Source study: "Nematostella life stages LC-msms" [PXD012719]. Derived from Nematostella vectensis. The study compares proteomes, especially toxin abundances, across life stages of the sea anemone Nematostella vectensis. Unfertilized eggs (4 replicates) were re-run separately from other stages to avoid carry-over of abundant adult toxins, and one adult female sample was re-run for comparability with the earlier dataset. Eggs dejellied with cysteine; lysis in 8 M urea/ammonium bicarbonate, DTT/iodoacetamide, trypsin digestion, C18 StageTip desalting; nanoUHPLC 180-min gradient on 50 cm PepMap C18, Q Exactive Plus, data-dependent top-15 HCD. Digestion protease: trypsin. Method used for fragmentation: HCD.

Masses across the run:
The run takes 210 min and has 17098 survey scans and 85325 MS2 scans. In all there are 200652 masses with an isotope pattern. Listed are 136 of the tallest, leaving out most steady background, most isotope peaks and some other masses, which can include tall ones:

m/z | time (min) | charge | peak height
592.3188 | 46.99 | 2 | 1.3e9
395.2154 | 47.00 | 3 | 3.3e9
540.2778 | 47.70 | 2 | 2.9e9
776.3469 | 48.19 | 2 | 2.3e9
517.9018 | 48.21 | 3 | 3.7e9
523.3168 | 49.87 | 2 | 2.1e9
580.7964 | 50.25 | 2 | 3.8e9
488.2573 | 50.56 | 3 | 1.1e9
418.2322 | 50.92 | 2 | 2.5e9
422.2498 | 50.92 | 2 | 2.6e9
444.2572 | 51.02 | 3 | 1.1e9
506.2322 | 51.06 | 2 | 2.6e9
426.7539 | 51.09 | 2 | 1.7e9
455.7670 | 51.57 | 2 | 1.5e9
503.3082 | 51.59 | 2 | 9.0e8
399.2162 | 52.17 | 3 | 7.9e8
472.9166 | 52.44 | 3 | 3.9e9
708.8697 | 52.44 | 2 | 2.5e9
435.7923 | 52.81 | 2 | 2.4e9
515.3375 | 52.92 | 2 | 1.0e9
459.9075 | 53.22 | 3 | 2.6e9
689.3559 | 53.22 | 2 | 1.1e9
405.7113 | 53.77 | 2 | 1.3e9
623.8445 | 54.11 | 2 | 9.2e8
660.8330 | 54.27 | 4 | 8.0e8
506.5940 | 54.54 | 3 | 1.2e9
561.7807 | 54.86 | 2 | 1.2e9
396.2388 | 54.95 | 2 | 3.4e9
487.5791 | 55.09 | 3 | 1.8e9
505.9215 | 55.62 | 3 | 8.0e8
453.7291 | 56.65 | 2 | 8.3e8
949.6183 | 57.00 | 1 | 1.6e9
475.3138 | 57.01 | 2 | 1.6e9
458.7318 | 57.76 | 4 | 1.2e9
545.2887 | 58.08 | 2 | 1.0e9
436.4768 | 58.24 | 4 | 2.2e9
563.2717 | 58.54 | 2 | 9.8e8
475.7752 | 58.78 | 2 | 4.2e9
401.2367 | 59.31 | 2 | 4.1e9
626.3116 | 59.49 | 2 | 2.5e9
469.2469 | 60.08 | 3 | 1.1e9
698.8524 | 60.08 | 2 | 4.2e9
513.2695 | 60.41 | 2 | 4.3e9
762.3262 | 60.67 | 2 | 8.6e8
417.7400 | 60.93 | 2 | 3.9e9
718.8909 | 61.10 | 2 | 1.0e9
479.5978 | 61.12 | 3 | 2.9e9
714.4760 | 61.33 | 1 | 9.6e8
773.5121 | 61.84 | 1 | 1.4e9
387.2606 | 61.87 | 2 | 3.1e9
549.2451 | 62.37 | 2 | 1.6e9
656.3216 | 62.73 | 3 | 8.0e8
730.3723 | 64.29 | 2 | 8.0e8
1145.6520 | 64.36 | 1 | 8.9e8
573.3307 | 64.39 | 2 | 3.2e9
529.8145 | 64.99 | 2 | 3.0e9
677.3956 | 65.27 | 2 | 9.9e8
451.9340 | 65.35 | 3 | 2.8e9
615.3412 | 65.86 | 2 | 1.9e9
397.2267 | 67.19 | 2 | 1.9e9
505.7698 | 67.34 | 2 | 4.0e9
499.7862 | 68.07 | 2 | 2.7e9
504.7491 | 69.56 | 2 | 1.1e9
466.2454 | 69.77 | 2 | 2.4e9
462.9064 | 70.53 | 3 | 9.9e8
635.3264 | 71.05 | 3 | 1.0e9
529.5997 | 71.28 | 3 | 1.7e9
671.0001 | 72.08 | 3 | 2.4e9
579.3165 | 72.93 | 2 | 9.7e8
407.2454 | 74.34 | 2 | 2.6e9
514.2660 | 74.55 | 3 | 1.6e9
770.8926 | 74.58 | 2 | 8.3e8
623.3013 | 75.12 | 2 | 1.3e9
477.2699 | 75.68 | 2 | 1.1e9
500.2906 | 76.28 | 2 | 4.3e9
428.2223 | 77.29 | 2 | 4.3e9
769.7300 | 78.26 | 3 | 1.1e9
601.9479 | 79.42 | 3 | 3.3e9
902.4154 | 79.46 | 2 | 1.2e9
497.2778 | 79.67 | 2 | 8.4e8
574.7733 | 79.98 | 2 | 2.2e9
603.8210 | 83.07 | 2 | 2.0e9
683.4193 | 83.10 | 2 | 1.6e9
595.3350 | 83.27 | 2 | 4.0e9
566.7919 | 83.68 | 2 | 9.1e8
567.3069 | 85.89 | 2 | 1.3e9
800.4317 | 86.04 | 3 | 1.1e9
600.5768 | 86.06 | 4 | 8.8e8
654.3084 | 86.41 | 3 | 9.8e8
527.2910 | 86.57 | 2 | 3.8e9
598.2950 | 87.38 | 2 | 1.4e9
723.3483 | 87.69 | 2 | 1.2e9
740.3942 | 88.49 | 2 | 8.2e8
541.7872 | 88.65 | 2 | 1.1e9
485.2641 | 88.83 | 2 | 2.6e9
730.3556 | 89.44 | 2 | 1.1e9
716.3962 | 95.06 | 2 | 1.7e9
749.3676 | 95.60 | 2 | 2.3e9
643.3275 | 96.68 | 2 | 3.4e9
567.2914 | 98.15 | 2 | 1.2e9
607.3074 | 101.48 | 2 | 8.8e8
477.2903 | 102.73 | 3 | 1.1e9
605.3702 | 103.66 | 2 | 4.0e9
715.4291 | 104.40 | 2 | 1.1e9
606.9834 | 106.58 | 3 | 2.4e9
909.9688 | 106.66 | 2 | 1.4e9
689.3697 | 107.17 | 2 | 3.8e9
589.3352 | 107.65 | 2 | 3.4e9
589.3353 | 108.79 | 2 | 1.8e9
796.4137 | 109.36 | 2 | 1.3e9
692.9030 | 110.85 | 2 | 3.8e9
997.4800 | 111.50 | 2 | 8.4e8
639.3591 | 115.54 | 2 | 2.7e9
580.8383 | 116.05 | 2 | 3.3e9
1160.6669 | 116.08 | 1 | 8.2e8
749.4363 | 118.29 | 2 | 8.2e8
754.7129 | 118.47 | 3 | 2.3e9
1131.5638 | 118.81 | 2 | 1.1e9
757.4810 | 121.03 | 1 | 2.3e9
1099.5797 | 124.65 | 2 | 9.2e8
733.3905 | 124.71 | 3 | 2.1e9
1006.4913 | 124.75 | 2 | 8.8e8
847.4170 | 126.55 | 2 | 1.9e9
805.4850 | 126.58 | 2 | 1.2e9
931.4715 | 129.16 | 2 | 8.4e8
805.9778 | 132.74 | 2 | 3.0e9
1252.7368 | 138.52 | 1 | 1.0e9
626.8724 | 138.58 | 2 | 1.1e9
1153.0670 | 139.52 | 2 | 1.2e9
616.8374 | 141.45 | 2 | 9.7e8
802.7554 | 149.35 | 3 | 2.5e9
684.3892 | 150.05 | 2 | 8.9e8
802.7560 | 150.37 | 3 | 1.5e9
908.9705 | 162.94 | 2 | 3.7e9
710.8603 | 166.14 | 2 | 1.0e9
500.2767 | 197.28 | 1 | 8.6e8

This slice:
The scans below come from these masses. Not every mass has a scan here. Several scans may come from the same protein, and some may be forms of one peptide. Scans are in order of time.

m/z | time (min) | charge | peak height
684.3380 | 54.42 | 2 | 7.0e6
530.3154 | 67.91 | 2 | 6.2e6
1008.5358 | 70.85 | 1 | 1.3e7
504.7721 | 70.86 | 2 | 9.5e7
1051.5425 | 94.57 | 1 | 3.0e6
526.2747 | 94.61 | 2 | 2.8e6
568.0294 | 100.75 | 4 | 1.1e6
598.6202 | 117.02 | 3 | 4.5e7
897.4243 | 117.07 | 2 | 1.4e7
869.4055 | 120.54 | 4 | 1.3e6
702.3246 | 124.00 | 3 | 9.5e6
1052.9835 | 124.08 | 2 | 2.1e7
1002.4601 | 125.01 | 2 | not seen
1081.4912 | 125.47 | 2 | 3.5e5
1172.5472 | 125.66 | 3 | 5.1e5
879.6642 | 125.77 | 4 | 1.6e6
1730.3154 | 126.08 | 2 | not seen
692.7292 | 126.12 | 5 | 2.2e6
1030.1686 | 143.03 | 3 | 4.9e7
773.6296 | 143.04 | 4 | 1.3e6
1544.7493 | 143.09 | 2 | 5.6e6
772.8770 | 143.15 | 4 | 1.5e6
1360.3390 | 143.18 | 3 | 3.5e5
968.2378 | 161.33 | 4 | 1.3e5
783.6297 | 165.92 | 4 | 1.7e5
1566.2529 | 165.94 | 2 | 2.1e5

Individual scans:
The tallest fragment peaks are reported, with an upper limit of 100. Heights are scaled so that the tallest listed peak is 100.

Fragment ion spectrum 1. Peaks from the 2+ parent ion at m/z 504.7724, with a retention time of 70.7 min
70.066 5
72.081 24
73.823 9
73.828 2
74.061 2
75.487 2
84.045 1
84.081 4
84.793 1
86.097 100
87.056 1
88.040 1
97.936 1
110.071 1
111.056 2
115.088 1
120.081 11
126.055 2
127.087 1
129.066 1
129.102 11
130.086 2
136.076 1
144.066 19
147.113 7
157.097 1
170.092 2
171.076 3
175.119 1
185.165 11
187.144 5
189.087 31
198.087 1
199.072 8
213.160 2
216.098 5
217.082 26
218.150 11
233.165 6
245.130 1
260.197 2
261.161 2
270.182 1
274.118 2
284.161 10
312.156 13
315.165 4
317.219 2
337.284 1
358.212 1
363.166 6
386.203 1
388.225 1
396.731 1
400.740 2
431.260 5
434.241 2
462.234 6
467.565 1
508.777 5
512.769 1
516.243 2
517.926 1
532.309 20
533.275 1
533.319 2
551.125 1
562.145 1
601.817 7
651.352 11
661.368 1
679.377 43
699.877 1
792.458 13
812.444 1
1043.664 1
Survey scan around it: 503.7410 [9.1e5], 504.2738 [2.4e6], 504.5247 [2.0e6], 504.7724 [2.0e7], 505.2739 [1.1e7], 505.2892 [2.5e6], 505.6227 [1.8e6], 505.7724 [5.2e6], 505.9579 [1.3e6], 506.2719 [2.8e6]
First choice: DTIFTNVAK (confidence 99%)
Identified fragments: y1 = 147.113 | y2 = 218.150 | y3 = 317.219 | y4 = 431.260 | y5 = 532.309 | y6 = 679.377 | y7 = 792.458 | y7++ = 396.731 | b2 = 217.082 | y1-H2O = 129.102 | y1-NH3 = 130.086 | y6-H2O = 661.368 | y7-NH3++ = 388.225 | b2-H2O = 199.072 | b3-H2O = 312.156 | a1 = 88.040 | a2 = 189.087 | internal-TN-H2O = 198.087 | internal-TN = 216.098 | internal-IF-CO = 233.165 | internal-IF = 261.161 | internal-TNV = 315.165 | internal-FTN = 363.166 | internal-TNVA = 386.203 | internal-FTNV = 462.234 | V immonium = 72.081 | T immonium = 74.061 | K-NH3 immonium = 84.081 | L/I immonium = 86.097 | N immonium = 87.056 | F immonium = 120.081

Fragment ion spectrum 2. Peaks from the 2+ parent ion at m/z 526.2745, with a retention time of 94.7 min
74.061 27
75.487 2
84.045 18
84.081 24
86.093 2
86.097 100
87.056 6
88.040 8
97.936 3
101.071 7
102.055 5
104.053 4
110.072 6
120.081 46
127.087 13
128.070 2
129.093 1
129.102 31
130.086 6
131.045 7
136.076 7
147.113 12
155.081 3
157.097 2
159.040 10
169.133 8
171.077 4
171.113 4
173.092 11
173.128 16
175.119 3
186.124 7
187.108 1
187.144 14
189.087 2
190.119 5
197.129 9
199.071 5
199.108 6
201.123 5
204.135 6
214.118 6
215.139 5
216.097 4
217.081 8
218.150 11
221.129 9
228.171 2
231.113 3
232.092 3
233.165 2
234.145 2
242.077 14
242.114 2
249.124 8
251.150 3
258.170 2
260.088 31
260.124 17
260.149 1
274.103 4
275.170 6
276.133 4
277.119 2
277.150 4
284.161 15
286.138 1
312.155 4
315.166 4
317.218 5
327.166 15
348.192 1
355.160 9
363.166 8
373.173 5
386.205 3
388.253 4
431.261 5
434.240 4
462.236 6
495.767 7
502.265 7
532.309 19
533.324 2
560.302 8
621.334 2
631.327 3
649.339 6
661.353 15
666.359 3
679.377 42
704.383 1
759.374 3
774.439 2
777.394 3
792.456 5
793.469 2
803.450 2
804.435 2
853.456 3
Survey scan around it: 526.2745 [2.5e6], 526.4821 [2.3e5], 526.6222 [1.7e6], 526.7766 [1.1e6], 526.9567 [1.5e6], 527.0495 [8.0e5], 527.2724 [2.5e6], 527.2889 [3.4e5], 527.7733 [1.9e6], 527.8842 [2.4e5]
Against scan 1, the neutral mass is about 43.00 Da heavier. The peaks in common include scan 1's y1, y2, y3, y4, y5, y6 and y7. Shifted by that mass: that scan's b2 to 260.088.
First choice: (+43.01)-DTIFTNVAK (confidence 85%)
Identified fragments: y1 = 147.113 | y2 = 218.150 | y3 = 317.218 | y4 = 431.261 | y5 = 532.309 | y6 = 679.377 | y7 = 792.456 | b1 = 159.040 | b2 = 260.088 | b3 = 373.173 | y1-H2O = 129.102 | y1-NH3 = 130.086 | y2-NH3 = 201.123 | b2-H2O = 242.077 | b3-H2O = 355.160 | a1 = 131.045 | a2 = 232.092 | internal-VA = 171.113 | internal-NV-CO = 186.124 | internal-TI-CO = 187.144 | internal-TI-H2O = 197.129 | internal-NV = 214.118 | internal-TI = 215.139 | internal-TN = 216.097 | internal-FT-CO = 221.129 | internal-FT-H2O = 231.113 | internal-FT = 249.124 | internal-TNV = 315.166 | internal-FTN = 363.166 | internal-TNVA = 386.205 | internal-FTNV = 462.236 | T immonium = 74.061 | K-NH3 immonium = 84.081 | L/I immonium = 86.097 | N immonium = 87.056 | D immonium = 88.040 | F immonium = 120.081

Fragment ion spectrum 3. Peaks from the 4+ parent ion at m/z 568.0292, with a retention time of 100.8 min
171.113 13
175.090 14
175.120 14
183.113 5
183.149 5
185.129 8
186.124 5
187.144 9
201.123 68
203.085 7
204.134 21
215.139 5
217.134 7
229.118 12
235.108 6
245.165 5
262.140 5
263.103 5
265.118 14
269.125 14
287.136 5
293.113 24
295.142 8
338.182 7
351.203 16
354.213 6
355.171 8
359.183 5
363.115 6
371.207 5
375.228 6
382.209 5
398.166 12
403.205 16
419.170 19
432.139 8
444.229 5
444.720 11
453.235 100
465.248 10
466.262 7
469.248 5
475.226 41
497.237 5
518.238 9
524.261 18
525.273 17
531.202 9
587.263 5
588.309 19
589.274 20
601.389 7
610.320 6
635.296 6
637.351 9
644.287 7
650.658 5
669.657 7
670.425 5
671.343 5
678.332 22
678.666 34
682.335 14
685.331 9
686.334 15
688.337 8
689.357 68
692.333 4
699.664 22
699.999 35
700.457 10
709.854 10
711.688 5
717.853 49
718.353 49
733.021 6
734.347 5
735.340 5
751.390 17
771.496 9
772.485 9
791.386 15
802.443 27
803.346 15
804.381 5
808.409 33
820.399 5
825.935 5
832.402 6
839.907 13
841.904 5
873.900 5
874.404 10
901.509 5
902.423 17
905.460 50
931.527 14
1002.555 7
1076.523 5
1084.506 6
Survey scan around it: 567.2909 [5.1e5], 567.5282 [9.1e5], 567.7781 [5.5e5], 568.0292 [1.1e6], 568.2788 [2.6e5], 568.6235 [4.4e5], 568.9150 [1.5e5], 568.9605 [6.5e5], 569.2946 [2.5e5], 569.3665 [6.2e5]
First choice: AVM(+15.99)RDPFAMRPFFGYNFGK selected as M+2 (confidence 99%)
Identified fragments: y2 = 204.134 | y3 = 351.203 | y4 = 465.248 | y6 = 685.331 | y7 = 832.402 | y9 = 1076.523 | y11++ = 682.335 | y12++ = 717.853 | y13++ = 791.386 | y14++ = 839.907 | y16+++ = 650.658 | y17+++ = 699.664 | b2 = 171.113 | b5 = 589.274 | b5++ = 295.142 | b6 = 686.334 | b9++ = 518.238 | b12++ = 718.353 | b14++ = 820.399 | y2-H2O = 186.124 | b4-NH3++ = 229.118 | internal-M(+15.99)RD = 419.170 | y17+++ iso1 = 699.999

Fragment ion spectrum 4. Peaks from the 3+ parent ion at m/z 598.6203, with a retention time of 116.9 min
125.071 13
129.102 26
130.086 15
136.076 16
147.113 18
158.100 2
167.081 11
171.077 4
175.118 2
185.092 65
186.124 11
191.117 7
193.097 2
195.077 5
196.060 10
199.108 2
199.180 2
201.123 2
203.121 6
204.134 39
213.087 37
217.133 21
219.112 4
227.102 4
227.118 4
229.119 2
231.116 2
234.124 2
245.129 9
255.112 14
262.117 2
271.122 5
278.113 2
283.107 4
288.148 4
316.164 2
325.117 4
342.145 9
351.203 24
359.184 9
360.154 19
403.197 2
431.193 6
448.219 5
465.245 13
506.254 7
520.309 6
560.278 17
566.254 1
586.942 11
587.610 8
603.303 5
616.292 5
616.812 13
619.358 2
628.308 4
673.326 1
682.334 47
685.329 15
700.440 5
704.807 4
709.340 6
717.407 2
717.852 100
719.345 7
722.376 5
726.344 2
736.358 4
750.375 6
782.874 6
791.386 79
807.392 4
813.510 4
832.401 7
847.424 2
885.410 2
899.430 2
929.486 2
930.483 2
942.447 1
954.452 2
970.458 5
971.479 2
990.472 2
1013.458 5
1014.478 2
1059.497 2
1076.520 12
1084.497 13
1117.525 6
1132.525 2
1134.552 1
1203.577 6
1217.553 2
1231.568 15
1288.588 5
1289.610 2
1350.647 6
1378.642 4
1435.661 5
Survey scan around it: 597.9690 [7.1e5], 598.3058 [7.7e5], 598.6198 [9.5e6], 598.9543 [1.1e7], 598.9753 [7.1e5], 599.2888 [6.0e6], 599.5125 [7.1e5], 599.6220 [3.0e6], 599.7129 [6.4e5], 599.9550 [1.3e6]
First choice: DPFAMRPFFGYNFGK (confidence 99%)
Identified fragments: y1 = 147.113 | y2 = 204.134 | y3 = 351.203 | y4 = 465.245 | y5 = 628.308 | y6 = 685.329 | y7 = 832.401 | y9 = 1076.520 | y10++ = 616.812 | y11++ = 682.334 | y12++ = 717.852 | y13++ = 791.386 | y14+++ = 560.278 | b2 = 213.087 | b3 = 360.154 | b4 = 431.193 | y1-H2O = 129.102 | y1-NH3 = 130.086 | y2-H2O = 186.124 | y4-NH3 = 448.219 | y9-NH3 = 1059.497 | y12-NH3++ = 709.340 | y13-NH3++ = 782.874 | b2-H2O = 195.077 | b3-H2O = 342.145 | a2 = 185.092 | a4 = 403.197 | internal-FA-CO = 191.117 | internal-PF-CO = 217.133 | internal-FA = 219.112 | internal-NF-CO = 234.124 | internal-PF = 245.129 | internal-NF = 262.117 | internal-YN = 278.113 | internal-MR = 288.148 | internal-PFA = 316.164 | internal-AMR = 359.184 | internal-FAMR = 506.254 | internal-PFAMR = 603.303 | Y immonium = 136.076

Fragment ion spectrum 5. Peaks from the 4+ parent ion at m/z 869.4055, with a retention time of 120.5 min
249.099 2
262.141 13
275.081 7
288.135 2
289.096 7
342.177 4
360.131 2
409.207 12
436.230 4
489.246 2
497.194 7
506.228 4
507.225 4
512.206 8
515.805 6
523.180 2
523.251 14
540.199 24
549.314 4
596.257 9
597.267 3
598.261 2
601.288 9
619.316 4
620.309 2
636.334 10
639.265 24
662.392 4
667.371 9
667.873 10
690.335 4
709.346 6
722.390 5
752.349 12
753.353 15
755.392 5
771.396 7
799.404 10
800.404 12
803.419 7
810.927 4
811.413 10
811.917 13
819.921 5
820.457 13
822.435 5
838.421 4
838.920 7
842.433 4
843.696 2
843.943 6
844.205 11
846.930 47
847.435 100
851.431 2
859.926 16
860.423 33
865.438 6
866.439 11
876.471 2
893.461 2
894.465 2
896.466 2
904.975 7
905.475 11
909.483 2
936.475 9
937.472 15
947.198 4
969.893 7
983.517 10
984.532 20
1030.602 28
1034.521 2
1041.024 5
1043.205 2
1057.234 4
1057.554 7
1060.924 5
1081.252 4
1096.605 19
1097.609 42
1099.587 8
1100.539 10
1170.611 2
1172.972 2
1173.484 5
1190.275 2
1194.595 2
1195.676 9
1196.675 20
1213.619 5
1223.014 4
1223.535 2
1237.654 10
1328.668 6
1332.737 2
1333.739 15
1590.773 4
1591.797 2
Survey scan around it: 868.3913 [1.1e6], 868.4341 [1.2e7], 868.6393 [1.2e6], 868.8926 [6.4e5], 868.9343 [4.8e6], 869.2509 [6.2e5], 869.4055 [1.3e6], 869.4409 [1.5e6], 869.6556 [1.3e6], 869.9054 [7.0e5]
First choice: FC(+57.02)APSDHC(+57.02)PIM(+15.99)DKDWENPAGVPISAILFGGR selected as M+1 (confidence 25%); or FC(+57.02)APSDHC(+57.02)PIM(+15.99)DKDWEN(+0.98)PAGVPISAILFGGR (confidence 20%)
A deamidated peptide is hard to tell from a heavier isotope of the unmodified one.
Identified fragments for the leading candidate: y4 = 436.230 | y5 = 549.314 | y6 = 662.392 | y10 = 1030.602 | y10++ = 515.805 | b20++ = 1172.972 | b20++ iso1 = 1173.484

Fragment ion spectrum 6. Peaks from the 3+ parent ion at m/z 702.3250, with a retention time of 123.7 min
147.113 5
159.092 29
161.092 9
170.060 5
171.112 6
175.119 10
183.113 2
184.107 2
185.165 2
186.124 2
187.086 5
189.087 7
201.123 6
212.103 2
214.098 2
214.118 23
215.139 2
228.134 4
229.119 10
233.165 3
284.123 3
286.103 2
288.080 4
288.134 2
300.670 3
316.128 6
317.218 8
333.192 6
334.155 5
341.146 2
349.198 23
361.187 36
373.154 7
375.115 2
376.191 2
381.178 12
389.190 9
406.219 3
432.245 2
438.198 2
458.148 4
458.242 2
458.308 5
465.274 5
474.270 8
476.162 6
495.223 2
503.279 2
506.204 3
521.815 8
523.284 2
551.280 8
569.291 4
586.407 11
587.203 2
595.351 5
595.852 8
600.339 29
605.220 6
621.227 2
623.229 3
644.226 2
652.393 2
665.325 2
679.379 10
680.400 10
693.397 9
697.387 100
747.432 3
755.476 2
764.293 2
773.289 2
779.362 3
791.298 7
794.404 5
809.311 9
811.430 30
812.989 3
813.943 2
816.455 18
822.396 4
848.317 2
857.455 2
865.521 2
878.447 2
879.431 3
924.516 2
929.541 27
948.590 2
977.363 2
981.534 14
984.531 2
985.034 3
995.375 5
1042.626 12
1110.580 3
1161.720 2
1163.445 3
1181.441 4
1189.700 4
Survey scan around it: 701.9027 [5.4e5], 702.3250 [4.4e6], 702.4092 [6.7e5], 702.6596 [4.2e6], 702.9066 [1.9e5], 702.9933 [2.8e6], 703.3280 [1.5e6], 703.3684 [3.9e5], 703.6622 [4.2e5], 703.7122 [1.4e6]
First choice: TSDGDFWWEGLNPPADGIK (confidence 99%)
Identified fragments: y1 = 147.113 | y3 = 317.218 | y4 = 432.245 | y5 = 503.279 | y6 = 600.339 | y6++ = 300.670 | y7 = 697.387 | y7++ = 349.198 | y8 = 811.430 | y8++ = 406.219 | y9 = 924.516 | y10 = 981.534 | y11 = 1110.580 | b2 = 189.087 | b5 = 476.162 | b6 = 623.229 | b7 = 809.311 | y7-H2O = 679.379 | y8-NH3 = 794.404 | b3-H2O = 286.103 | b5-H2O = 458.148 | b6-H2O = 605.220 | b7-H2O = 791.298 | b10-H2O = 1163.445 | a2 = 161.092 | internal-GL = 171.112 | internal-NP-CO = 184.107 | internal-NP = 212.103 | internal-LN = 228.134 | internal-PAD = 284.123 | internal-DGD = 288.080 | internal-WE-CO = 288.134 | internal-WE = 316.128 | internal-FW = 334.155 | internal-PADG = 341.146 | internal-SDGD = 375.115 | internal-PPAD = 381.178 | internal-PPADG = 438.198 | internal-GDFW = 506.204 | internal-PPADGI = 551.280 | W immonium = 159.092

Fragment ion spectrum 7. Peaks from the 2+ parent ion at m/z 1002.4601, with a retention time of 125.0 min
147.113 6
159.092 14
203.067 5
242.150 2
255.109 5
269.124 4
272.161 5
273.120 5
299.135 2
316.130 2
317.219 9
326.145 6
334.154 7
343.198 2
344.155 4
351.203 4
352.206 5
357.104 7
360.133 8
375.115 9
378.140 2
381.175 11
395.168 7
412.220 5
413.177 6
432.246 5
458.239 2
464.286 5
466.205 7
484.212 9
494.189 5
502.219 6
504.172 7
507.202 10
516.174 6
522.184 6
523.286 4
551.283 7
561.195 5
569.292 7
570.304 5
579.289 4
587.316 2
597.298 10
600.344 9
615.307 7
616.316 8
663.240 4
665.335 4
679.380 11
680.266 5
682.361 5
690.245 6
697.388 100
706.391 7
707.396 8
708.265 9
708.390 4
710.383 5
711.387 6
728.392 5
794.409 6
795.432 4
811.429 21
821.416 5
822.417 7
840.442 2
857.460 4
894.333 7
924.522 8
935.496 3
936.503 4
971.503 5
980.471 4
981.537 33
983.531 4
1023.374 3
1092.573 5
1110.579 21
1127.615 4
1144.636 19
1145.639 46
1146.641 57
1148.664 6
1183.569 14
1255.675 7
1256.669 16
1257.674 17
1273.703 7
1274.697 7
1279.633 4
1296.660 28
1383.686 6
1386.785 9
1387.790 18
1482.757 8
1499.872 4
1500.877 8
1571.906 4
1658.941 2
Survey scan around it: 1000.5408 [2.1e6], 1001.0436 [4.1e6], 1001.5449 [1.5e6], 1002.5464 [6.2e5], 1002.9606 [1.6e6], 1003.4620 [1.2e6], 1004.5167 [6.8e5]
Compared with scan 6, the neutral mass is about 101.05 Da lighter. Recurring here: that scan's y1, y3, y4, y7, y8, y9, y10 and y11. Moved by the same mass: that scan's b5 to 375.115 (b4 here), b6 to 522.184 (b5 here), b7 to 708.265 (b6 here).
First choice: SDGDFWWEGLNPPADGIK (confidence 99%)
Identified fragments: y1 = 147.113 | y3 = 317.219 | y4 = 432.246 | y7 = 697.388 | y8 = 811.429 | y9 = 924.522 | y10 = 981.537 | y11 = 1110.579 | y12 = 1296.660 | b2 = 203.067 | b4 = 375.115 | b5 = 522.184 | b6 = 708.265 | y7-H2O = 679.380 | y8-NH3 = 794.409 | y11-H2O = 1092.573 | y12-NH3 = 1279.633 | b4-H2O = 357.104 | b5-H2O = 504.172 | b6-H2O = 690.245 | a5 = 494.189 | a6 = 680.266 | internal-PPAD = 381.175 | internal-PPADGI = 551.283 | W immonium = 159.092

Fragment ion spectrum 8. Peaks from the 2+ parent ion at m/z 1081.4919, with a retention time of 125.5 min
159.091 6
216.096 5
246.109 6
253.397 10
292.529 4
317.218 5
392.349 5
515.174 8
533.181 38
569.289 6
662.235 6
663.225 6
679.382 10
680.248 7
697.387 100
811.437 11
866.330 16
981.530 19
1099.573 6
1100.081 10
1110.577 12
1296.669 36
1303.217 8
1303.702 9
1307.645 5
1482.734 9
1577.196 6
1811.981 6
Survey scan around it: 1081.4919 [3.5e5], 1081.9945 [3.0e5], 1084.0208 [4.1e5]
Compared with scan 6, the neutral mass is about 57.02 Da heavier. Shared peaks include that scan's y3, y7, y8, y10 and y11. Moved by the same mass: that scan's b2 to 246.109, b5 to 533.181, b6 to 680.248, b7 to 866.330.
First choice: (+57.02)-TSDGDFWWEGLNPPADGIK (confidence 70%)
Identified fragments: y3 = 317.218 | y7 = 697.387 | y8 = 811.437 | y10 = 981.530 | y11 = 1110.577 | y12 = 1296.669 | y13 = 1482.734 | b2 = 246.109 | b5 = 533.181 | b6 = 680.248 | b7 = 866.330 | y7-H2O = 679.382 | b5-H2O = 515.174 | b6-H2O = 662.235 | W immonium = 159.091

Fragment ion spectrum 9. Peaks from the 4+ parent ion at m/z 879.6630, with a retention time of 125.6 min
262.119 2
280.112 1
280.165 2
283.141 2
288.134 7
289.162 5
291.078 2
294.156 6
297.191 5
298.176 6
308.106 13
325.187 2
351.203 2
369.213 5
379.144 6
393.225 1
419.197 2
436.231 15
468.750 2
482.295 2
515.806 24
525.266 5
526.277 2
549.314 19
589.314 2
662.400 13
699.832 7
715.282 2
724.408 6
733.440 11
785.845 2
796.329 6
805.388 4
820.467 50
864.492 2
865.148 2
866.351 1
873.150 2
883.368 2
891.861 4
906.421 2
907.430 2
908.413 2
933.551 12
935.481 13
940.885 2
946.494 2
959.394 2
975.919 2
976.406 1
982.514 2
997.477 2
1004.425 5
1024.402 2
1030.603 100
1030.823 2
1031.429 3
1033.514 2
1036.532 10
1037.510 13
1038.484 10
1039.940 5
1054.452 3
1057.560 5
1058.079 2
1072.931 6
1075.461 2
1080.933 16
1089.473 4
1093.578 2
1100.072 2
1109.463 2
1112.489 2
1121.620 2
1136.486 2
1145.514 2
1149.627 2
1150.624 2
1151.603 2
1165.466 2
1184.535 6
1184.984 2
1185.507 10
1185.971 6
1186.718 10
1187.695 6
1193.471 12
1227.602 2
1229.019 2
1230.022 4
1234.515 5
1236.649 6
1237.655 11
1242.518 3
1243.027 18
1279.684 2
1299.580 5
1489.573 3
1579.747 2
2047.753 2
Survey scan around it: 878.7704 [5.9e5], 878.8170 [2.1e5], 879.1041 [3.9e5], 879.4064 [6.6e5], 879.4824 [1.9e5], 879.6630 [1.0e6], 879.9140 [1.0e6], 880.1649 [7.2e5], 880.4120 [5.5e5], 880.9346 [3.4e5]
First choice: no peptide assigned

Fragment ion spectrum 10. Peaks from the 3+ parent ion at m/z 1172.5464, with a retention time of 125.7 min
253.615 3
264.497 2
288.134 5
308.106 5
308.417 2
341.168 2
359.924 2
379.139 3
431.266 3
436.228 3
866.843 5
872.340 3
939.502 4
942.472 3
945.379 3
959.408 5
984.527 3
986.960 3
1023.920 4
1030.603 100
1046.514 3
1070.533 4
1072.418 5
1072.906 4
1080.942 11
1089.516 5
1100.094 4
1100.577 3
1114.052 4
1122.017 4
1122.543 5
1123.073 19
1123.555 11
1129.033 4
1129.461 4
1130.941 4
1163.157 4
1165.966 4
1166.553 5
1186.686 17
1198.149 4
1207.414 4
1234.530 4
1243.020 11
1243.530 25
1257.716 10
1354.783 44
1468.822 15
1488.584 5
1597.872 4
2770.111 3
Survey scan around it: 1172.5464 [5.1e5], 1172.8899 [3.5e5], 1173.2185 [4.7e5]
First choice: FC(+57.02)APSDHC(+57.02)PIMDK(+58.01)DWENPAGVPISAILFGGR (confidence 35%)
Identified fragments: y4 = 436.228 | y10 = 1030.603 | y12 = 1186.686 | y13 = 1257.716 | y14 = 1354.783 | y15 = 1468.822 | y16 = 1597.872 | y20++ = 1100.577 | b2 = 308.106 | b3 = 379.139 | b9 = 1072.418 | b14++ = 866.843 | b21++ = 1243.530 | b17-NH3++ = 1072.906 | b21-H2O++ = 1234.530 | prec-H2O+++ = 1166.553 | internal-ILFG = 431.266

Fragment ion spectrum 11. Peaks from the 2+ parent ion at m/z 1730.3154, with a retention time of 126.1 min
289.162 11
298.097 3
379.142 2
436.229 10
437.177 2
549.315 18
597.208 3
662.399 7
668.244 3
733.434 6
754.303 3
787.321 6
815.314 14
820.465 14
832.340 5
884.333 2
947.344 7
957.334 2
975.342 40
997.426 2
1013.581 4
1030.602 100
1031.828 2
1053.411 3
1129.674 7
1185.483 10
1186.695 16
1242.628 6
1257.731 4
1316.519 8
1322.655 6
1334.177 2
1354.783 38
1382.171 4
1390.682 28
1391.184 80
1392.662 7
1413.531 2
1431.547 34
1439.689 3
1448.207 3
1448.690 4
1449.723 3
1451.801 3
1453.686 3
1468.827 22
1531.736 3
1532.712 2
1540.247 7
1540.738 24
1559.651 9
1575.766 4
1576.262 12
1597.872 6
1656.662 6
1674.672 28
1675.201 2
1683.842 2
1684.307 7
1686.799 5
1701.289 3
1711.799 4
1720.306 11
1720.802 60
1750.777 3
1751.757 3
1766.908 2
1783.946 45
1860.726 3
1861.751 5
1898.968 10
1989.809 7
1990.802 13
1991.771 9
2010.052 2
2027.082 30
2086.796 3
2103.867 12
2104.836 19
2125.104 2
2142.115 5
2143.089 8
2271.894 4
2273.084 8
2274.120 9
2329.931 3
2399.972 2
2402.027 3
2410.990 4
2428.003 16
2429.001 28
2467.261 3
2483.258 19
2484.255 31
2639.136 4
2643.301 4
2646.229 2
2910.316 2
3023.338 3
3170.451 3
First choice: FC(+57.02)APSDHC(+57.02)PIMDKDWENPAGVPISAILFGGR selected as M+2 (confidence 99%)
Identified fragments: y3 = 289.162 | y4 = 436.229 | y5 = 549.315 | y6 = 662.399 | y7 = 733.434 | y8 = 820.465 | y10 = 1030.602 | y11 = 1129.674 | y12 = 1186.695 | y13 = 1257.731 | y14 = 1354.783 | y15 = 1468.827 | y16 = 1597.872 | y17 = 1783.946 | y18 = 1898.968 | y19 = 2027.082 | y20 = 2142.115 | y23 = 2483.258 | y24 = 2643.301 | y25++ = 1390.682 | y26++ = 1448.207 | y28++ = 1540.247 | y29++ = 1575.766 | b3 = 379.142 | b7 = 815.314 | b8 = 975.342 | b10 = 1185.483 | b11 = 1316.519 | b12 = 1431.547 | b13 = 1559.651 | b14 = 1674.672 | b15 = 1860.726 | b16 = 1989.809 | b19 = 2271.894 | b21 = 2428.003 | y10-NH3 = 1013.581 | y15-NH3 = 1451.801 | y17-NH3 = 1766.908 | y19-NH3 = 2010.052 | y25-NH3++ = 1382.171 | y26-NH3++ = 1439.689 | y28-NH3++ = 1531.736 | b8-H2O = 957.334 | b12-H2O = 1413.531 | b14-H2O = 1656.662 | b17-NH3 = 2086.796 | b21-NH3 = 2410.990 | a7 = 787.321 | a8 = 947.344 | prec-H2O++ = 1720.306 | prec-NH3++ = 1720.802 | internal-HC(+57.02) = 298.097 | internal-PSDH = 437.177 | internal-PSDHC(+57.02) = 597.208 | y25++ iso1 = 1391.184 | y28++ iso1 = 1540.738 | y29++ iso1 = 1576.262 | b16 iso1 = 1990.802 | b21 iso1 = 2429.001 | y23 iso1 = 2484.255

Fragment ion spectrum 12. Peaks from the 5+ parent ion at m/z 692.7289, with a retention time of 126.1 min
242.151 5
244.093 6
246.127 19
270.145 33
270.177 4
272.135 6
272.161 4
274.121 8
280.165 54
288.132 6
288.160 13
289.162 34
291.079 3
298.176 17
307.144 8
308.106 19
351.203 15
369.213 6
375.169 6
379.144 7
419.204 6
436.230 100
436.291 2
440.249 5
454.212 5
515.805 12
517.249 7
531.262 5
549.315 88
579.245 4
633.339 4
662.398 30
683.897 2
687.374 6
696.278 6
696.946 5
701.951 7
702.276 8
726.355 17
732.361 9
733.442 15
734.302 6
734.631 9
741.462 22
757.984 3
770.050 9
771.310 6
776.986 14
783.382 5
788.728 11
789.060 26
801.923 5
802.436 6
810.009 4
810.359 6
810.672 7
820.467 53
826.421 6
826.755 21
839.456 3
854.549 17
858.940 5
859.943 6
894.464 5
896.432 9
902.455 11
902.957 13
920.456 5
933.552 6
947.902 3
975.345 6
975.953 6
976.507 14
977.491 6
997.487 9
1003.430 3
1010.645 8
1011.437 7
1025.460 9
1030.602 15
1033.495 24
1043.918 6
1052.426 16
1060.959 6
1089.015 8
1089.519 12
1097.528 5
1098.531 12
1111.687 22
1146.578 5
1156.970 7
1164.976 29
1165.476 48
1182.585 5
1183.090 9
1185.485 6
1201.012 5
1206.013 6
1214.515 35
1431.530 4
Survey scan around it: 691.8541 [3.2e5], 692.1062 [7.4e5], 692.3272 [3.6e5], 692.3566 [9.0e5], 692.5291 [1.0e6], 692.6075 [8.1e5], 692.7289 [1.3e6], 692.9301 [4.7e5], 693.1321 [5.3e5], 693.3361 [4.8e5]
First choice: FC(+57.02)APSDHC(+57.02)PIMDKDWENPAGVPISAILFGGR selected as M+2 (confidence 99%)
Identified fragments: y3 = 289.162 | y4 = 436.230 | y5 = 549.315 | y6 = 662.398 | y7 = 733.442 | y8 = 820.467 | y9 = 933.552 | y10 = 1030.602 | y10++ = 515.805 | b2 = 308.106 | b3 = 379.144 | b8 = 975.345 | b10 = 1185.485 | b17++ = 1052.426 | b17+++ = 701.951 | b18+++ = 734.302 | b19+++ = 757.984 | b20++ = 1164.976 | b20+++ = 776.986 | b21++ = 1214.515 | b21+++ = 810.009 | y3-NH3 = 272.135 | y4-NH3 = 419.204 | b17-NH3++ = 1043.918 | internal-EN = 244.093 | internal-ISA = 272.161 | internal-PIS-H2O = 280.165 | internal-PIS = 298.176 | internal-PISA = 369.213 | internal-MDK = 375.169 | b18+++ iso1 = 734.631 | b20++ iso1 = 1165.476

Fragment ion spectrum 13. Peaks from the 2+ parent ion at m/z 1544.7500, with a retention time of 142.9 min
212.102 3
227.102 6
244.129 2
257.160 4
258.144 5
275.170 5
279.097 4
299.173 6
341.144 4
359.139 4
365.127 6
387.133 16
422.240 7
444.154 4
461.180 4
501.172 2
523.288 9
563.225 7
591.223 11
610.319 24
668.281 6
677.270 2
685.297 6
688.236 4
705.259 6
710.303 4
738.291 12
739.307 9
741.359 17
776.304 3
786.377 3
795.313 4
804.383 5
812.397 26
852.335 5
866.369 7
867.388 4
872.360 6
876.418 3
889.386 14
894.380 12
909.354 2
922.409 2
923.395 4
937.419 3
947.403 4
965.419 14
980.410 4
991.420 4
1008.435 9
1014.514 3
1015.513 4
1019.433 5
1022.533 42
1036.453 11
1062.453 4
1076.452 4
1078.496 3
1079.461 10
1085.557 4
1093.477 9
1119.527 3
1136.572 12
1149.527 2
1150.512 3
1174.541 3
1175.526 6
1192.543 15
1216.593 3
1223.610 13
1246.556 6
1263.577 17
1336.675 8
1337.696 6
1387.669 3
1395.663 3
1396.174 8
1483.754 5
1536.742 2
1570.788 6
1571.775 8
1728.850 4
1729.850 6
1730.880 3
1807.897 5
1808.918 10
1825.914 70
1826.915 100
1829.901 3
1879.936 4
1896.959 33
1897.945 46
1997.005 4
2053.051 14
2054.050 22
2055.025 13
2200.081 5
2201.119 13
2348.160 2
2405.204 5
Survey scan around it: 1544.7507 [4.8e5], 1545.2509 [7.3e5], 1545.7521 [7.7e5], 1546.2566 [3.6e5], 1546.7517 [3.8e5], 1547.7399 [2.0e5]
First choice: AINPEC(+57.02)GFFGVAPGTSFLSNPIAMSTFQK (confidence 99%)
Identified fragments: y2 = 275.170 | y3 = 422.240 | y4 = 523.288 | y5 = 610.319 | y6 = 741.359 | y7 = 812.397 | y9 = 1022.533 | y10 = 1136.572 | y11 = 1223.610 | y12 = 1336.675 | y13 = 1483.754 | y14 = 1570.788 | y16 = 1728.850 | y17 = 1825.914 | y18 = 1896.959 | y20 = 2053.051 | y21 = 2200.081 | y26++ = 1395.663 | b3 = 299.173 | b6 = 685.297 | b8 = 889.386 | b9 = 1036.453 | b10 = 1093.477 | b11 = 1192.543 | b12 = 1263.577 | b23 = 2348.160 | y2-H2O = 257.160 | y2-NH3 = 258.144 | y17-H2O = 1807.897 | y18-NH3 = 1879.936 | b8-NH3 = 872.360 | b9-NH3 = 1019.433 | b10-NH3 = 1076.452 | b11-H2O = 1174.541 | b11-NH3 = 1175.526 | b12-NH3 = 1246.556 | internal-NP = 212.102 | internal-PE = 227.102 | internal-NPE = 341.144 | internal-C(+57.02)GF = 365.127 | internal-PEC(+57.02) = 387.133 | internal-PEC(+57.02)G = 444.154 | internal-PEC(+57.02)GF = 591.223 | internal-PEC(+57.02)GFF = 738.291 | y26++ iso1 = 1396.174 | y16 iso1 = 1729.850 | y17 iso1 = 1826.915 | y20 iso1 = 2054.050

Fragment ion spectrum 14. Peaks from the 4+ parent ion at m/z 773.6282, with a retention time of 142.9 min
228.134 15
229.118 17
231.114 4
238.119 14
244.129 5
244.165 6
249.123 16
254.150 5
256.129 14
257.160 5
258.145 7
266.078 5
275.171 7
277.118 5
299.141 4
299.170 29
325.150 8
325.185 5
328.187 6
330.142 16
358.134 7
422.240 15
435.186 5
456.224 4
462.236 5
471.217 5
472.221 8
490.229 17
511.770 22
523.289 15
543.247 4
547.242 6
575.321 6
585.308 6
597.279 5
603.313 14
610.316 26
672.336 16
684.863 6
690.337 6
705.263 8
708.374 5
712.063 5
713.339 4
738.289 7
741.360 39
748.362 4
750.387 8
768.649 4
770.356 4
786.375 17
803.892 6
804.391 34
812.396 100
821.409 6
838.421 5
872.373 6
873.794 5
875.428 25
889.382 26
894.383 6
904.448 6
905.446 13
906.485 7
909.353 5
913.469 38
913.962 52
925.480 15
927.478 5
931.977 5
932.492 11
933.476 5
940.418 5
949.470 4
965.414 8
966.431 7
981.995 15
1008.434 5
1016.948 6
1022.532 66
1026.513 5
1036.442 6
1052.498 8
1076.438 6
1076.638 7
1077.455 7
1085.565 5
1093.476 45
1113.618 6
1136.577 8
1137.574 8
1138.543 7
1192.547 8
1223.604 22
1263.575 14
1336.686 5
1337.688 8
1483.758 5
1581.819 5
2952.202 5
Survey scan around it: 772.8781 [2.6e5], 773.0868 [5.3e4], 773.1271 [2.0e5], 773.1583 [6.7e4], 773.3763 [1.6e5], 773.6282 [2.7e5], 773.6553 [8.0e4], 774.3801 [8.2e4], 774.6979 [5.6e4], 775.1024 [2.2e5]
First choice: AINPEC(+57.02)GFFGVAPGTSFLSNPIAMSTFQK selected as M+3 (confidence 99%)
Identified fragments: y2 = 275.171 | y3 = 422.240 | y4 = 523.289 | y5 = 610.316 | y6 = 741.360 | y7 = 812.396 | y8 = 925.480 | y9 = 1022.532 | y9++ = 511.770 | y10 = 1136.577 | y11 = 1223.604 | y12 = 1336.686 | y13 = 1483.758 | y17++ = 913.469 | b3 = 299.170 | b8 = 889.382 | b9 = 1036.442 | b10 = 1093.476 | b11 = 1192.547 | b12 = 1263.575 | y2-H2O = 257.160 | y2-NH3 = 258.145 | y17-H2O++ = 904.448 | b10-NH3 = 1076.438 | internal-IN = 228.134 | internal-TF-H2O = 231.114 | internal-PGT-H2O = 238.119 | internal-TF = 249.123 | internal-PGT = 256.129 | internal-INP = 325.185 | internal-FLSN = 462.236 | internal-PGTSF = 490.229 | internal-PGTSFL = 603.313 | internal-PEC(+57.02)GFF = 738.289 | y10 iso1 = 1137.574 | y12 iso1 = 1337.688

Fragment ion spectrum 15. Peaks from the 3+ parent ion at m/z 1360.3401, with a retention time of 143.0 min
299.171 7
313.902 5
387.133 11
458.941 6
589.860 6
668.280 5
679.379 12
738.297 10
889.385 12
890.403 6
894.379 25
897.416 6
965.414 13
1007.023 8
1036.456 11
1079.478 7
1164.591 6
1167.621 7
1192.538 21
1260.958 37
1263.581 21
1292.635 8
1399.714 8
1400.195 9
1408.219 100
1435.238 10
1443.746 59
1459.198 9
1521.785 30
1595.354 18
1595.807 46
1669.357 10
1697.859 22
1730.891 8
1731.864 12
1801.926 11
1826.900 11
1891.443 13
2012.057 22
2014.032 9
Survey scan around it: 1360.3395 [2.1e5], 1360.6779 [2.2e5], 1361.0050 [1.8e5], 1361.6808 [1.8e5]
First choice: AINPEC(+57.02)GFFGVAPGTSFLSNPIAMSTFQKDTIFTNVAK selected as M+1 (confidence 60%)
Identified fragments: y6 = 679.379 | y15 = 1730.891 | y16 = 1801.926 | y18 = 2012.057 | y26++ = 1408.219 | y27++ = 1443.746 | y29++ = 1521.785 | b3 = 299.171 | b8 = 889.385 | b9 = 1036.456 | b11 = 1192.538 | b12 = 1263.581 | y26-NH3++ = 1399.714 | y27-NH3++ = 1435.238 | b6-NH3 = 668.280 | internal-PEC(+57.02) = 387.133 | internal-PEC(+57.02)GFF = 738.297

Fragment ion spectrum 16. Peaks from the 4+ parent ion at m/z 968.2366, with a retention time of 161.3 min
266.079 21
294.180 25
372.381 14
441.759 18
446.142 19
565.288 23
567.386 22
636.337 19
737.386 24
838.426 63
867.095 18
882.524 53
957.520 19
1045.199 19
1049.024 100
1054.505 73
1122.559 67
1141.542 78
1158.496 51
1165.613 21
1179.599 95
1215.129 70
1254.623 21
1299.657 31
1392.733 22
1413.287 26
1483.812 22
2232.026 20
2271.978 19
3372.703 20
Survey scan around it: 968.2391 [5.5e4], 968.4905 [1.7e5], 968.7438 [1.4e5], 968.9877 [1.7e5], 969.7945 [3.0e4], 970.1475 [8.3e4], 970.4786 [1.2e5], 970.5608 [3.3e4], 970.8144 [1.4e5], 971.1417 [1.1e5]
First choice: RPYGVPLVMQSFNWQHGVFLATSLSSETTAAAEFK (confidence 90%)
Identified fragments: y2 = 294.180 | y5 = 565.288 | y6 = 636.337 | y7 = 737.386 | y8 = 838.426 | y10 = 1054.505 | y11 = 1141.542 | y12 = 1254.623 | b8 = 882.524 | b8++ = 441.759 | b18++ = 1049.024 | b19++ = 1122.559 | b28+++ = 1045.199 | b23-H2O++ = 1299.657

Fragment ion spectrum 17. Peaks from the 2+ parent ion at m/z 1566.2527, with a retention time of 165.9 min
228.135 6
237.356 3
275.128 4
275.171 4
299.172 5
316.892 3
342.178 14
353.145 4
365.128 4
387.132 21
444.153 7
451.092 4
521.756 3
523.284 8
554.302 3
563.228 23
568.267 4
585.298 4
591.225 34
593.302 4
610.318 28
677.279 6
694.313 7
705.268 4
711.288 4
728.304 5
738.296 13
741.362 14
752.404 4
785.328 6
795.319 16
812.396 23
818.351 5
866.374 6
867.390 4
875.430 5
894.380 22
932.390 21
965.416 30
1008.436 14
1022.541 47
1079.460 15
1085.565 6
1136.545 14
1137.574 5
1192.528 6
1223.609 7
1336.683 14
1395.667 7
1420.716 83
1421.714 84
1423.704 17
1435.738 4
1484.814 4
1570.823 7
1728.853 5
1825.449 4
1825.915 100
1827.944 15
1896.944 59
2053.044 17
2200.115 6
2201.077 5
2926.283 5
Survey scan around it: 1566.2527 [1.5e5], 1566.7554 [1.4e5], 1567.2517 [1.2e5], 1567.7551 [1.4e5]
Compared with scan 13, the neutral mass is about 43.01 Da heavier. Recurring here: that scan's y11, y12, y16, y17, y18, y20, y21 and y26++. Moved by the same mass: that scan's b3 to 342.178, b6 to 728.304, b8 to 932.390, b9 to 1079.460.
First choice: (+43.01)-AINPEC(+57.02)GFFGVAPGTSFLSNPIAMSTFQK (confidence 90%)
Identified fragments: y2 = 275.171 | y4 = 523.284 | y5 = 610.318 | y6 = 741.362 | y7 = 812.396 | y9 = 1022.541 | y11 = 1223.609 | y12 = 1336.683 | y16 = 1728.853 | y17 = 1825.915 | y18 = 1896.944 | y20 = 2053.044 | y21 = 2200.115 | y26++ = 1395.667 | b2 = 228.135 | b3 = 342.178 | b5 = 568.267 | b6 = 728.304 | b7 = 785.328 | b8 = 932.390 | b9 = 1079.460 | y5-NH3 = 593.302 | b6-NH3 = 711.288 | internal-C(+57.02)GF = 365.128 | internal-PEC(+57.02) = 387.132 | internal-PEC(+57.02)G = 444.153 | internal-PEC(+57.02)GF = 591.225 | internal-PEC(+57.02)GFF = 738.296

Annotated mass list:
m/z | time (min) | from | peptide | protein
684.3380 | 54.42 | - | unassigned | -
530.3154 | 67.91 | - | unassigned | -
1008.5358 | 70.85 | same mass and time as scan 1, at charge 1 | DTIFTNVAK | phosphoenolpyruvate carboxykinase (GTP) (A7S417)
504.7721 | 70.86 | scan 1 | DTIFTNVAK | phosphoenolpyruvate carboxykinase (GTP) (A7S417)
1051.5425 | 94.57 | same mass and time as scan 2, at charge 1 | (+43.01)-DTIFTNVAK | phosphoenolpyruvate carboxykinase (GTP) (A7S417)
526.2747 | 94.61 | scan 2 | (+43.01)-DTIFTNVAK | phosphoenolpyruvate carboxykinase (GTP) (A7S417)
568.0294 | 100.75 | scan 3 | AVM(+15.99)RDPFAMRPFFGYNFGK selected as M+2 | phosphoenolpyruvate carboxykinase (GTP) (A7S417)
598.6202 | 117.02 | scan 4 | DPFAMRPFFGYNFGK | phosphoenolpyruvate carboxykinase (GTP) (A7S417)
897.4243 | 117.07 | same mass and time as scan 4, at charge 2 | DPFAMRPFFGYNFGK | phosphoenolpyruvate carboxykinase (GTP) (A7S417)
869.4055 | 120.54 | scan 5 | FC(+57.02)APSDHC(+57.02)PIM(+15.99)DKDWENPAGVPISAILFGGR selected as M+1 (only a guess) | phosphoenolpyruvate carboxykinase (GTP) (A7S417), if the peptide is right
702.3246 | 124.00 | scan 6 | TSDGDFWWEGLNPPADGIK | phosphoenolpyruvate carboxykinase (GTP) (A7S417)
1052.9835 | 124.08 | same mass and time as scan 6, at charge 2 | TSDGDFWWEGLNPPADGIK | phosphoenolpyruvate carboxykinase (GTP) (A7S417)
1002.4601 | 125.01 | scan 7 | SDGDFWWEGLNPPADGIK | phosphoenolpyruvate carboxykinase (GTP) (A7S417)
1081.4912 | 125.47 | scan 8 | (+57.02)-TSDGDFWWEGLNPPADGIK (uncertain) | phosphoenolpyruvate carboxykinase (GTP) (A7S417), if the peptide is right
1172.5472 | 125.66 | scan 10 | FC(+57.02)APSDHC(+57.02)PIMDK(+58.01)DWENPAGVPISAILFGGR (only a guess) | phosphoenolpyruvate carboxykinase (GTP) (A7S417), if the peptide is right
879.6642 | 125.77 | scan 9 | unassigned | -
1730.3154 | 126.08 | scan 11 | FC(+57.02)APSDHC(+57.02)PIMDKDWENPAGVPISAILFGGR selected as M+2 | phosphoenolpyruvate carboxykinase (GTP) (A7S417)
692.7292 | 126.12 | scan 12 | FC(+57.02)APSDHC(+57.02)PIMDKDWENPAGVPISAILFGGR selected as M+2 | phosphoenolpyruvate carboxykinase (GTP) (A7S417)
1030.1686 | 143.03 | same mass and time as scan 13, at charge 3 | AINPEC(+57.02)GFFGVAPGTSFLSNPIAMSTFQK | phosphoenolpyruvate carboxykinase (GTP) (A7S417)
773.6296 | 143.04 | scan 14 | AINPEC(+57.02)GFFGVAPGTSFLSNPIAMSTFQK selected as M+3 | phosphoenolpyruvate carboxykinase (GTP) (A7S417)
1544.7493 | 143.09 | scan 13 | AINPEC(+57.02)GFFGVAPGTSFLSNPIAMSTFQK | phosphoenolpyruvate carboxykinase (GTP) (A7S417)
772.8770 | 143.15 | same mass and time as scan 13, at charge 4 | AINPEC(+57.02)GFFGVAPGTSFLSNPIAMSTFQK | phosphoenolpyruvate carboxykinase (GTP) (A7S417)
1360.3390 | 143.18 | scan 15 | AINPEC(+57.02)GFFGVAPGTSFLSNPIAMSTFQKDTIFTNVAK selected as M+1 (uncertain) | phosphoenolpyruvate carboxykinase (GTP) (A7S417), if the peptide is right
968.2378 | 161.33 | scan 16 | RPYGVPLVMQSFNWQHGVFLATSLSSETTAAAEFK | phosphoenolpyruvate carboxykinase (GTP) (A7S417)
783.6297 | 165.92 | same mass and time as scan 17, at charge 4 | (+43.01)-AINPEC(+57.02)GFFGVAPGTSFLSNPIAMSTFQK | phosphoenolpyruvate carboxykinase (GTP) (A7S417)
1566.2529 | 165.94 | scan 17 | (+43.01)-AINPEC(+57.02)GFFGVAPGTSFLSNPIAMSTFQK | phosphoenolpyruvate carboxykinase (GTP) (A7S417)

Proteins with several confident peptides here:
- Scans 1, 2, 3, 4, 6, 7, 11, 12, 13, 14, 16 and 17: 8 peptides of phosphoenolpyruvate carboxykinase (GTP) (NEMVEDRAFT_v1g166171, A7S417). These scans cover residues 321-377, 406-471 and 474-492 of its 627 residues. Scans 5, 8, 10 and 15 may belong here too.